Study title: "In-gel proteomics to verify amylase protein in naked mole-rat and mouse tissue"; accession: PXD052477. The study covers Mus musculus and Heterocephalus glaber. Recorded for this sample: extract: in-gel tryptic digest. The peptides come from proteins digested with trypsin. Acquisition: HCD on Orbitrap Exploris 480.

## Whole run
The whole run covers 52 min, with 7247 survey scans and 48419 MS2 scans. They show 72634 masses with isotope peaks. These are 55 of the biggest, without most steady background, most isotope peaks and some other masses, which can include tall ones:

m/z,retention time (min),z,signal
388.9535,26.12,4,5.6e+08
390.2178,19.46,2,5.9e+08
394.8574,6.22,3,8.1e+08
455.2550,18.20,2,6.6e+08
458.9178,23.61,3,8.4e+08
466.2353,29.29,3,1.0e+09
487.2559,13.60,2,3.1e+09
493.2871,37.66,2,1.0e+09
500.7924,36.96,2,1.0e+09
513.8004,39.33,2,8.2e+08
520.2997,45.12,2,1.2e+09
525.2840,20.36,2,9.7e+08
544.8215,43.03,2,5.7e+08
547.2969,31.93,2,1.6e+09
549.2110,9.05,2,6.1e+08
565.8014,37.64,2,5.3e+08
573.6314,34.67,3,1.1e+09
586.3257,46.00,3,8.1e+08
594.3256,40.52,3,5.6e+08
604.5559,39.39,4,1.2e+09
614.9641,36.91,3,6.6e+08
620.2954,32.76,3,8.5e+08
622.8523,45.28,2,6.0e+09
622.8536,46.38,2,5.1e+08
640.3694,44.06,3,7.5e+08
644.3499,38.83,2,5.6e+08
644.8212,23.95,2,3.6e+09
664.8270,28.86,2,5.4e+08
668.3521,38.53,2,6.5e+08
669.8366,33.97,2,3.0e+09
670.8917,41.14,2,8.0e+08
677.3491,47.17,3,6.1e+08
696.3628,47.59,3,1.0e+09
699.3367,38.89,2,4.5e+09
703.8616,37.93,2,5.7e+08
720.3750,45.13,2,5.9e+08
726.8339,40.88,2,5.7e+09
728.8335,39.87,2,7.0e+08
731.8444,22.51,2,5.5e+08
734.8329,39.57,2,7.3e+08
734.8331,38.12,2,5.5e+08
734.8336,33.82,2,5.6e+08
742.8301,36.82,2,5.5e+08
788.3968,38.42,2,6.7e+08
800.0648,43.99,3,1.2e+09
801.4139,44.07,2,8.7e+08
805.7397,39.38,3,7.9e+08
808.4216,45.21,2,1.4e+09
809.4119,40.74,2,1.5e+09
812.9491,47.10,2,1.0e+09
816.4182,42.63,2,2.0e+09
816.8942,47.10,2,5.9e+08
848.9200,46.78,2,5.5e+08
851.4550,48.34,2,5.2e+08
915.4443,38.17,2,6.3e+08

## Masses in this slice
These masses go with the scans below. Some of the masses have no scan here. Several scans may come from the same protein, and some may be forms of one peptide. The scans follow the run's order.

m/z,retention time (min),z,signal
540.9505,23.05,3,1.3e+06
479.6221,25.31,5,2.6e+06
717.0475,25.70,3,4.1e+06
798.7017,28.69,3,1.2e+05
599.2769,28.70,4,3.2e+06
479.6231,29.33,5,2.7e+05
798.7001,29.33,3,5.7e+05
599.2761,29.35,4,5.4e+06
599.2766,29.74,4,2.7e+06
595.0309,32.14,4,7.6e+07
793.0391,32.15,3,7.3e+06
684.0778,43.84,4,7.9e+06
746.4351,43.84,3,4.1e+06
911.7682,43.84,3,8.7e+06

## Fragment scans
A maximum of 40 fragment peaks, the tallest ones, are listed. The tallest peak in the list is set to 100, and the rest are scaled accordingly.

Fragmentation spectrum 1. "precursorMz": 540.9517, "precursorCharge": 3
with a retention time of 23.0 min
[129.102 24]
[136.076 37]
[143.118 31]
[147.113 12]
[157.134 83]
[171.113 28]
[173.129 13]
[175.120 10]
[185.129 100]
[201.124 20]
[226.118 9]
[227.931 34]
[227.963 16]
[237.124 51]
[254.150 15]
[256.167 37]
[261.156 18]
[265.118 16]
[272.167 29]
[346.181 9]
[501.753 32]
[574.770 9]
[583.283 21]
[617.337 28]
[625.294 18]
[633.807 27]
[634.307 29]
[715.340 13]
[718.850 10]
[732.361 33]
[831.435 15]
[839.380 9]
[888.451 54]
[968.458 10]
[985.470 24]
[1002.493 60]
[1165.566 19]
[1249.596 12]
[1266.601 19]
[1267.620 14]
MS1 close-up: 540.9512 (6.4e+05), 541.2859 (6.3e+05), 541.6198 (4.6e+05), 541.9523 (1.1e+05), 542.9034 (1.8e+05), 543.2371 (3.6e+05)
Sequence: LAAVTYNGVDNNKNK
Estimated probability: 99%
Competing matches: none
Protein: Septin-7 (Septin7, O55131, Mus musculus)
Peak assignments:
* 185.129 = b2
* 157.134 = a2
* 1002.493 = y9
* 888.451 = y8
* 237.124 = TY-CO internal
* 136.076 = immonium Y
* 256.167 = b3
* 732.361 = y6
* 501.753 = y9²⁺
* 143.118 = AV-CO internal
* 634.307 = y11²⁺+i
* 617.337 = y5
* 171.113 = AV internal
* 633.807 = y11²⁺
* 985.470 = y9-NH3
* 129.102 = y1-H2O
* 583.283 = y10²⁺
* 201.124 = VT internal
* 1165.566 = y10
* 1266.601 = y11
* 261.156 = y2
* 625.294 = y11-NH3²⁺
* 265.118 = TY internal
* 831.435 = y7
* 173.129 = VT-CO internal
* 715.340 = y6-NH3
* 1249.596 = y11-NH3
* 147.113 = y1
* 574.770 = y10-NH3²⁺

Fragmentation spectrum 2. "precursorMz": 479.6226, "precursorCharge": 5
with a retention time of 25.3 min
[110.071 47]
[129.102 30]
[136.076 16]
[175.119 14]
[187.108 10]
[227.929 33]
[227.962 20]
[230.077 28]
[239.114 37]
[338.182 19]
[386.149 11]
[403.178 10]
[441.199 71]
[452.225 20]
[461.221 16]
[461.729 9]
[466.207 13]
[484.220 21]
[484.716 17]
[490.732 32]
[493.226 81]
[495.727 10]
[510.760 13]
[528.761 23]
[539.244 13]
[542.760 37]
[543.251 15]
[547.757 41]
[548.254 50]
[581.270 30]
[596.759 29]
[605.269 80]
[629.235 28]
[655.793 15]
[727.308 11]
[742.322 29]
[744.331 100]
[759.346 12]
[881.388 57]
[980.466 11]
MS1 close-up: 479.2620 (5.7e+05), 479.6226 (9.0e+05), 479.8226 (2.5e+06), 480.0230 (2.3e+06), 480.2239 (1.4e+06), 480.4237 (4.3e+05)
Sequence: THM[Oxidation]QDLKDVTN[Deamidated]NVHYENYR
Estimated probability: 75%
Competing matches: THM[Oxidation]QDLKDVTNN[Deamidated]VHYENYR (prob. 25%)
These differ only in where the modification sits.
Protein: Septin-7 (Septin7, O55131, Mus musculus)
Peak assignments under the best match:
* 744.331 = y5
* 493.226 = b8²⁺
* 605.269 = y9²⁺
* 441.199 = y6²⁺
* 881.388 = y6
* 548.254 = y8²⁺+i
* 110.071 = immonium H
* 547.757 = y8²⁺
* 542.760 = b9²⁺
* 239.114 = b2
* 490.732 = y7²⁺
* 581.270 = y4
* 596.759 = y9-NH3²⁺
* 742.322 = b6
* 629.235 = b5
* 230.077 = N[Deamidated]N internal
* 484.220 = b8-H2O²⁺
* 452.225 = y3
* 338.182 = y2
* 484.716 = b8-NH3²⁺
* 136.076 = immonium Y
* 655.793 = y10²⁺
* 175.119 = y1
* 539.244 = y8-NH3²⁺
* 466.207 = N[Deamidated]NVH internal
* 980.466 = y7
* 727.308 = y5-NH3
* 386.149 = b3

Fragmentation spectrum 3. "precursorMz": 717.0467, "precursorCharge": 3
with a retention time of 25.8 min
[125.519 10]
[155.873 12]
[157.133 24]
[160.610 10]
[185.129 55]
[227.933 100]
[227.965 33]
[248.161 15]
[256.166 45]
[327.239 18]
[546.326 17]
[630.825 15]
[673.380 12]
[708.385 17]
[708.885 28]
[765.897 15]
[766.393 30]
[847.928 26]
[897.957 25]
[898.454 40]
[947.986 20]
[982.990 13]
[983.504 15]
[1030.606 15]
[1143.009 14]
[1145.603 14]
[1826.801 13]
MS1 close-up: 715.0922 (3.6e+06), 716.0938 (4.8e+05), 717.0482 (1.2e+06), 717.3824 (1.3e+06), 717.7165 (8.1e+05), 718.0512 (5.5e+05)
Against scan 1, this peptide measures about 528.29 Da heavier. Recurring here: scan 1's b2 and b3. Shifted by that mass, divided by the ion's charge: scan 1's y9²⁺ to 765.897 (y14²⁺ here), y11²⁺ to 897.957 (y16²⁺ here).
Sequence: LAAVTYN[Deamidated]GVDNNKNKGQLTK
Estimated probability: 65%
Competing matches: LAAVTYNGVDN[Deamidated]NKNKGQLTK (prob. 15%)
These differ only in where the modification sits.
Protein: Septin-7 (Septin7, O55131, Mus musculus)
Peak assignments under the best match:
* 185.129 = b2
* 256.166 = b3
* 898.454 = y16²⁺+i
* 708.885 = y13²⁺+i
* 897.957 = y16²⁺
* 157.133 = a2
* 546.326 = y5
* 708.385 = y13²⁺
* 1030.606 = y9
* 248.161 = y2
* 765.897 = y14²⁺

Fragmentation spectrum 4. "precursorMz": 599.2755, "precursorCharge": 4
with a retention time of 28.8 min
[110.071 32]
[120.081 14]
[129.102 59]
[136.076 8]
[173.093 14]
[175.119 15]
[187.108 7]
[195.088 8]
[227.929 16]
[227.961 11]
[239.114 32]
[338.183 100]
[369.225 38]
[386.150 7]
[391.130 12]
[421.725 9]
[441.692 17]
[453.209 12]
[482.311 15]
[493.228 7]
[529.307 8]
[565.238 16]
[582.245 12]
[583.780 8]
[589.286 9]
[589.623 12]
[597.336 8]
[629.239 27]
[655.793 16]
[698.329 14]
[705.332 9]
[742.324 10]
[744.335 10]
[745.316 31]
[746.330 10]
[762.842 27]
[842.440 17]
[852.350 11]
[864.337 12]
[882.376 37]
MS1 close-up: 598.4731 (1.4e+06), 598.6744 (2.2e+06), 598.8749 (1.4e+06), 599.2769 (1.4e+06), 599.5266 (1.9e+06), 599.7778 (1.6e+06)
Sequence: THM[Oxidation]QDLKDVTNNVHYEN[Deamidated]YR
Estimated probability: 99%
Competing matches: none
Protein: Septin-7 (Septin7, O55131, Mus musculus)
Peak assignments:
* 338.183 = y2
* 882.376 = y6
* 239.114 = b2
* 110.071 = immonium H
* 745.316 = y5
* 762.842 = y12²⁺
* 629.239 = b5
* 441.692 = y6²⁺
* 655.793 = y10²⁺
* 565.238 = b5-CH4SO
* 175.119 = y1
* 698.329 = b12-H2O²⁺
* 453.209 = y3
* 589.623 = y14³⁺+i
* 391.130 = M[Oxidation]QD internal
* 742.324 = b6
* 589.286 = y14³⁺
* 705.332 = y11²⁺
* 136.076 = immonium Y
* 493.228 = b8²⁺
* 386.150 = b3

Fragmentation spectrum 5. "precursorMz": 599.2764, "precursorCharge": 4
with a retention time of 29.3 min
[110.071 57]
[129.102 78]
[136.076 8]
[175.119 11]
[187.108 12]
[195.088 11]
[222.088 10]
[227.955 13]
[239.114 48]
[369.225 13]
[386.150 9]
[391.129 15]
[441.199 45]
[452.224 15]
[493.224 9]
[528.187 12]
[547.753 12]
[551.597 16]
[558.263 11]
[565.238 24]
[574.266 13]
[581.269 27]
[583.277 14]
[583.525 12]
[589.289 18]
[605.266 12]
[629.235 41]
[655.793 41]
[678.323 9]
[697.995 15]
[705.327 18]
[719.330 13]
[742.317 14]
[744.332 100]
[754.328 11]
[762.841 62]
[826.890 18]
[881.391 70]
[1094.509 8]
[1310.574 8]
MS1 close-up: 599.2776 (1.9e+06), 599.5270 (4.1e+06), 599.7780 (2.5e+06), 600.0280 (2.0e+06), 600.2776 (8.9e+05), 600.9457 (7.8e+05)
Same precursor as scan 4. A modification may sit on another residue here, which would move the fragments between the two sites. The peaks in common include scan 4's b5, b6, b8²⁺, y1, y10²⁺, y11²⁺, y12²⁺ and y14³⁺.
Sequence: THM[Oxidation]QDLKDVTN[Deamidated]NVHYENYR
Estimated probability: 95%
Competing matches: none
Protein: Septin-7 (Septin7, O55131, Mus musculus)
Peak assignments:
* 744.332 = y5
* 881.391 = y6
* 762.841 = y12²⁺
* 110.071 = immonium H
* 239.114 = b2
* 441.199 = y6²⁺
* 655.793 = y10²⁺
* 629.235 = b5
* 581.269 = y4
* 565.238 = b5-CH4SO
* 826.890 = y13²⁺
* 705.327 = y11²⁺
* 589.289 = y14³⁺
* 551.597 = y13³⁺
* 391.129 = M[Oxidation]QD internal
* 452.224 = y3
* 742.317 = b6
* 583.277 = precursor-CH4SO⁴⁺
* 719.330 = y17³⁺
* 583.525 = precursor-CH4SO⁴⁺+i
* 605.266 = y9²⁺
* 547.753 = y8²⁺
* 528.187 = HM[Oxidation]QD internal
* 175.119 = y1
* 754.328 = y12-NH3²⁺
* 386.150 = b3
* 493.224 = b8²⁺
* 678.323 = b6-CH4SO
* 136.076 = immonium Y
* 1094.509 = y8
* 1310.574 = y10

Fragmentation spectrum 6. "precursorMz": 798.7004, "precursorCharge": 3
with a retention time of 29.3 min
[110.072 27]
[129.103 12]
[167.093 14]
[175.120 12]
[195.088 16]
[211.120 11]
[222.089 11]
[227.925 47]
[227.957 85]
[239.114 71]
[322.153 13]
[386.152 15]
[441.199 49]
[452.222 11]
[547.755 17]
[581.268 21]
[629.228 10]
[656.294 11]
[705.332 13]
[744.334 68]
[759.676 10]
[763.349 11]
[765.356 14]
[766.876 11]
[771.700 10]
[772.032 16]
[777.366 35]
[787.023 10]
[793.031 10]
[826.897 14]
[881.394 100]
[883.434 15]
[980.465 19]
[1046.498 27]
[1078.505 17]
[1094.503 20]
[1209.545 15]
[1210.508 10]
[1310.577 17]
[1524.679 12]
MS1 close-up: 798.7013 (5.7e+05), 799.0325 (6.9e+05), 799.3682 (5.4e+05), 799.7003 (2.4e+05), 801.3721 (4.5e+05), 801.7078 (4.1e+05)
The same neutral mass as scan 5, in a different charge state and at about the same time. The peaks in common include scan 5's y5, y6, y6²⁺, y8, y8²⁺, y10, y11²⁺ and y13²⁺.
Sequence: THM[Oxidation]QDLKDVTN[Deamidated]NVHYENYR
Estimated probability: 98%
Competing matches: none
Protein: Septin-7 (Septin7, O55131, Mus musculus)
Peak assignments:
* 881.394 = y6
* 239.114 = b2
* 744.334 = y5
* 441.199 = y6²⁺
* 777.366 = precursor-CH4SO³⁺
* 110.072 = immonium H
* 1046.498 = y17-CH4SO²⁺
* 581.268 = y4
* 1094.503 = y8
* 980.465 = y7
* 1078.505 = y17²⁺
* 547.755 = y8²⁺
* 1310.577 = y10
* 1209.545 = y9
* 883.434 = y14²⁺
* 386.152 = b3
* 826.897 = y13²⁺
* 705.332 = y11²⁺
* 322.153 = b3-CH4SO
* 175.120 = y1
* 1524.679 = y12
* 211.120 = a2
* 452.222 = y3
* 629.228 = b5
* 793.031 = precursor-NH3³⁺

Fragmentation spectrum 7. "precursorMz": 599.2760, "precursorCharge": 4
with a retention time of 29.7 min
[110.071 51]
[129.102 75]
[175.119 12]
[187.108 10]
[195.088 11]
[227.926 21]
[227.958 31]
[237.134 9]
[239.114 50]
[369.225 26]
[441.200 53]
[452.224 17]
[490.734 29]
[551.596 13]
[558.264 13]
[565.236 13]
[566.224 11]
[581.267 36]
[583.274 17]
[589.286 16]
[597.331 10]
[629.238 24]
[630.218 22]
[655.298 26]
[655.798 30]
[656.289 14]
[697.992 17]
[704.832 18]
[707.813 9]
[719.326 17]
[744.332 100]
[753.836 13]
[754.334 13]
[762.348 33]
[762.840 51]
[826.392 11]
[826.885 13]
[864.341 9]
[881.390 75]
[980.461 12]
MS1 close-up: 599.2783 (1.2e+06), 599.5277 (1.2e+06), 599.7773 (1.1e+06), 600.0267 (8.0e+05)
The same precursor as scan 5 and at about the same time. A modification may sit on another residue here, which would move the fragments between the two sites. Recurring here: scan 5's b2, y1, y3, y4, y5, y6, y6²⁺ and y17³⁺.
Sequence: THM[Oxidation]Q[Deamidated]DLKDVTNNVHYENYR
Estimated probability: 70%
Competing matches: THM[Oxidation]QDLKDVTNN[Deamidated]VHYENYR (prob. 10%); THM[Oxidation]QDLKDVTN[Deamidated]NVHYENYR (prob. 5%)
These differ only in where the modification sits.
Protein: Septin-7 (Septin7, O55131, Mus musculus)
Peak assignments under the best match:
* 744.332 = y5
* 881.390 = y6
* 441.200 = y6²⁺
* 110.071 = immonium H
* 239.114 = b2
* 581.267 = y4
* 762.348 = y12²⁺
* 655.798 = y10²⁺+i
* 490.734 = y7²⁺
* 655.298 = y10²⁺
* 630.218 = b5
* 704.832 = y11²⁺
* 452.224 = y3
* 583.274 = precursor-CH4SO⁴⁺
* 719.326 = y17³⁺
* 754.334 = y12-NH3²⁺+i
* 753.836 = y12-NH3²⁺
* 175.119 = y1
* 980.461 = y7
* 566.224 = b5-CH4SO
* 826.392 = y13²⁺
* 707.813 = b12²⁺
* 237.134 = VH internal

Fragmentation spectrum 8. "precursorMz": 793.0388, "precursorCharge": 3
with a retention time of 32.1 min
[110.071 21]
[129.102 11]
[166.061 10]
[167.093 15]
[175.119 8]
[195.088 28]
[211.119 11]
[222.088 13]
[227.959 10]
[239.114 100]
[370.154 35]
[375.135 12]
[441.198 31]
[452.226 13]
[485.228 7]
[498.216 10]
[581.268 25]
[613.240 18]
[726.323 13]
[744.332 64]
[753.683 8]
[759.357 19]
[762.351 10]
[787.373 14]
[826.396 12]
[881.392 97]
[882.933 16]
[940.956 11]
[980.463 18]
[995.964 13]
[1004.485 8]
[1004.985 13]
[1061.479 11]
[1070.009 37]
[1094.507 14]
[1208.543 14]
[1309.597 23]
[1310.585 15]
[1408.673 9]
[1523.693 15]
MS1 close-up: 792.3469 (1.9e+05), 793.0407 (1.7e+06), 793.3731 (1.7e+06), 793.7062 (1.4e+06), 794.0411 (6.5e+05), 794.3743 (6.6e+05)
Compared with scan 5, the neutral mass is about 16.98 Da lighter. Shared peaks include scan 5's b2, y1, y3, y4, y5, y6, y6²⁺ and y8.
Sequence: THMQDLKDVTNNVHYENYR
Estimated probability: 99%
Competing matches: none
Protein: Septin-7 (Septin7, O55131, Mus musculus)
Peak assignments:
* 239.114 = b2
* 881.392 = y6
* 744.332 = y5
* 1070.009 = y17²⁺
* 370.154 = b3
* 441.198 = y6²⁺
* 581.268 = y4
* 1309.597 = y10
* 110.071 = immonium H
* 759.357 = y18³⁺
* 980.463 = y7
* 613.240 = b5
* 882.933 = y14²⁺
* 1523.693 = y12
* 787.373 = precursor-NH3³⁺
* 1094.507 = y8
* 1208.543 = y9
* 452.226 = y3
* 995.964 = y16-NH3²⁺
* 1004.985 = y16²⁺+i
* 726.323 = b6
* 375.135 = MQD internal
* 826.396 = y13²⁺
* 1061.479 = y17-NH3²⁺
* 211.119 = a2
* 498.216 = b4
* 762.351 = y12²⁺
* 1408.673 = y11
* 175.119 = y1
* 1004.485 = y16²⁺
* 485.228 = b8²⁺

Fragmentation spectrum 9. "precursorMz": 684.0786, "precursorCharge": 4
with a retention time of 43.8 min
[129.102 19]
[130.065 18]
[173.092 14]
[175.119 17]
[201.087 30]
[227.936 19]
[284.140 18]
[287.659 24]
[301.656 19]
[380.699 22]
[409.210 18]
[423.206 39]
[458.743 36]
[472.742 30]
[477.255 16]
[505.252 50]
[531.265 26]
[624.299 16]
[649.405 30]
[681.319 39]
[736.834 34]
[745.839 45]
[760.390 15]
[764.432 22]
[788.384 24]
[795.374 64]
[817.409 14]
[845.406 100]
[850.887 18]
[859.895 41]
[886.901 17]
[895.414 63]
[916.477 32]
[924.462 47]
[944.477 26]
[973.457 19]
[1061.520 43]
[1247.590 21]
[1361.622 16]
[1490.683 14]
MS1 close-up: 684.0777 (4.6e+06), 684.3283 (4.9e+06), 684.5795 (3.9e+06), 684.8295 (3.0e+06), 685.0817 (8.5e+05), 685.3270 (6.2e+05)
Sequence: GRQYPWGVAEVENGEHC[Carbamidomethyl]DFTILR
Estimated probability: 99%
Competing matches: none
Protein: Septin-7 (Septin7, O55131, Mus musculus)
Peak assignments:
* 845.406 = b7
* 795.374 = y13²⁺
* 895.414 = y15²⁺
* 505.252 = b4
* 924.462 = y7
* 745.839 = y12²⁺
* 1061.520 = y8
* 859.895 = y14²⁺
* 423.206 = b7²⁺
* 681.319 = y11²⁺
* 736.834 = y12-H2O²⁺
* 916.477 = a8
* 649.405 = y5
* 201.087 = AE internal
* 472.742 = b8²⁺
* 531.265 = y8²⁺
* 944.477 = b8
* 788.384 = b6
* 764.432 = y6
* 1247.590 = y10
* 301.656 = b5²⁺
* 973.457 = y17²⁺
* 284.140 = PW internal
* 850.887 = y14-H2O²⁺
* 886.901 = y15-NH3²⁺
* 175.119 = y1
* 477.255 = a4
* 1361.622 = y11
* 624.299 = y10²⁺
* 760.390 = a6
* 1490.683 = y12
* 173.092 = AE-CO internal
* 817.409 = a7

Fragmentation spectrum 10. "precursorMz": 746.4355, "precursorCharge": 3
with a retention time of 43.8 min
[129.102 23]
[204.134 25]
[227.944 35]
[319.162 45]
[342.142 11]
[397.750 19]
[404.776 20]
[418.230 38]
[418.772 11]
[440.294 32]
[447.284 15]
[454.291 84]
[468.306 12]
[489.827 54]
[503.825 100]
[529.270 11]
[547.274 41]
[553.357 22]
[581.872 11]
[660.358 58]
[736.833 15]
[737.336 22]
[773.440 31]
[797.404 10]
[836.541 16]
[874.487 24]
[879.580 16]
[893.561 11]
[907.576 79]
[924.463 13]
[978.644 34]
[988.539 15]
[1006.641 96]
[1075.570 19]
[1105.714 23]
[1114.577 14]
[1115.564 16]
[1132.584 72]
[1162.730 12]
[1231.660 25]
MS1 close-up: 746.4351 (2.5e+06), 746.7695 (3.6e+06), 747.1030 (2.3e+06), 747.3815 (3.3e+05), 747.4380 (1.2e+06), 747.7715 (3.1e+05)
Sequence: IKDRLPLAVVGSNTIIEVN[Deamidated]GK
Estimated probability: 98%
Competing matches: none
Protein: Septin-7 (Septin7, O55131, Mus musculus)
Peak assignments:
* 503.825 = b9²⁺
* 1006.641 = b9
* 454.291 = b8²⁺
* 907.576 = b8
* 1132.584 = y11
* 660.358 = y6
* 319.162 = y3
* 547.274 = y5
* 418.230 = y4
* 978.644 = a9
* 773.440 = y7
* 1231.660 = y12
* 204.134 = y2
* 874.487 = y8
* 1105.714 = b10
* 129.102 = y1-H2O
* 553.357 = b10²⁺
* 1075.570 = y10
* 879.580 = a8
* 1115.564 = y11-NH3
* 836.541 = b7
* 988.539 = y9
* 1114.577 = y11-H2O
* 1162.730 = b11
* 581.872 = b11²⁺
* 529.270 = y5-H2O
* 418.772 = b7²⁺

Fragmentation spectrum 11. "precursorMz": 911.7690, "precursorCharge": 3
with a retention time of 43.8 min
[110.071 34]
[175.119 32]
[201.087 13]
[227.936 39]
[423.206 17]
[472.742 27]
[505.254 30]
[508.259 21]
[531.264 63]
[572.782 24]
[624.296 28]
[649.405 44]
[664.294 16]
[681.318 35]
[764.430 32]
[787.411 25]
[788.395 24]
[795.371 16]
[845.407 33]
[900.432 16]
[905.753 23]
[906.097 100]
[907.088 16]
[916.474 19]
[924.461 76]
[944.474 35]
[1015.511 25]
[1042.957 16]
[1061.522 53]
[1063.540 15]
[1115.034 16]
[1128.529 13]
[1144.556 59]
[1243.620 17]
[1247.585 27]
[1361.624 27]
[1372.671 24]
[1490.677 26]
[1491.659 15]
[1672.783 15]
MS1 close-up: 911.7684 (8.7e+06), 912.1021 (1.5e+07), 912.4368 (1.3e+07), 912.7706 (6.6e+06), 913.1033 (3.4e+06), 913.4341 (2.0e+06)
The same neutral mass as scan 9, in a different charge state and at about the same time. Recurring here: that scan's y8, y8²⁺, y10, y10²⁺, y11, y11²⁺, y12 and y13²⁺.
Sequence: GRQYPWGVAEVENGEHC[Carbamidomethyl]DFTILR
Estimated probability: 99%
Competing matches: none
Protein: Septin-7 (Septin7, O55131, Mus musculus)
Peak assignments:
* 906.097 = precursor-NH3³⁺
* 924.461 = y7
* 531.264 = y8²⁺
* 1144.556 = b10
* 1061.522 = y8
* 649.405 = y5
* 681.318 = y11²⁺
* 944.474 = b8
* 110.071 = immonium H
* 845.407 = b7
* 764.430 = y6
* 175.119 = y1
* 505.254 = b4
* 624.296 = y10²⁺
* 472.742 = b8²⁺
* 1361.624 = y11
* 1247.585 = y10
* 1490.677 = y12
* 1015.511 = b9
* 572.782 = b10²⁺
* 1372.671 = b12
* 905.753 = precursor-H2O³⁺
* 508.259 = b9²⁺
* 916.474 = a8
* 423.206 = b7²⁺
* 1243.620 = b11
* 795.371 = y13²⁺
* 1042.957 = b18²⁺
* 1115.034 = y19²⁺
* 1672.783 = b15
* 201.087 = AE internal

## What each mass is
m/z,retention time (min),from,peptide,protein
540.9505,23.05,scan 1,LAAVTYNGVDNNKNK,Septin7
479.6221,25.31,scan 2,THM[Oxidation]QDLKDVTN[Deamidated]NVHYENYR (site uncertain),Septin7
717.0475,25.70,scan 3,LAAVTYN[Deamidated]GVDNNKNKGQLTK (site uncertain),Septin7
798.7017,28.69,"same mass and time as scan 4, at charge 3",THM[Oxidation]QDLKDVTNNVHYEN[Deamidated]YR,Septin7
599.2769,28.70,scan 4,THM[Oxidation]QDLKDVTNNVHYEN[Deamidated]YR,Septin7
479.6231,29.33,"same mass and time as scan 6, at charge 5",THM[Oxidation]QDLKDVTN[Deamidated]NVHYENYR,Septin7
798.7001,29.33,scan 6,THM[Oxidation]QDLKDVTN[Deamidated]NVHYENYR,Septin7
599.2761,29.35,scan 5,THM[Oxidation]QDLKDVTN[Deamidated]NVHYENYR,Septin7
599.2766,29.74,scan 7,THM[Oxidation]Q[Deamidated]DLKDVTNNVHYENYR (site uncertain),Septin7
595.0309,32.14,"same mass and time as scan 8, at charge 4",THMQDLKDVTNNVHYENYR,Septin7
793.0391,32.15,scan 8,THMQDLKDVTNNVHYENYR,Septin7
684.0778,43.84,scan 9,GRQYPWGVAEVENGEHC[Carbamidomethyl]DFTILR,Septin7
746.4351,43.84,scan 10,IKDRLPLAVVGSNTIIEVN[Deamidated]GK,Septin7
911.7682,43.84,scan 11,GRQYPWGVAEVENGEHC[Carbamidomethyl]DFTILR,Septin7

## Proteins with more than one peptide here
- Scans 1, 2, 3, 4, 5, 6, 7, 8, 9, 10 and 11: 5 peptides of Septin-7 (Septin7, O55131, Mus musculus). These scans cover residues 239-259, 263-285, 291-309 and 313-332 of its 436 residues.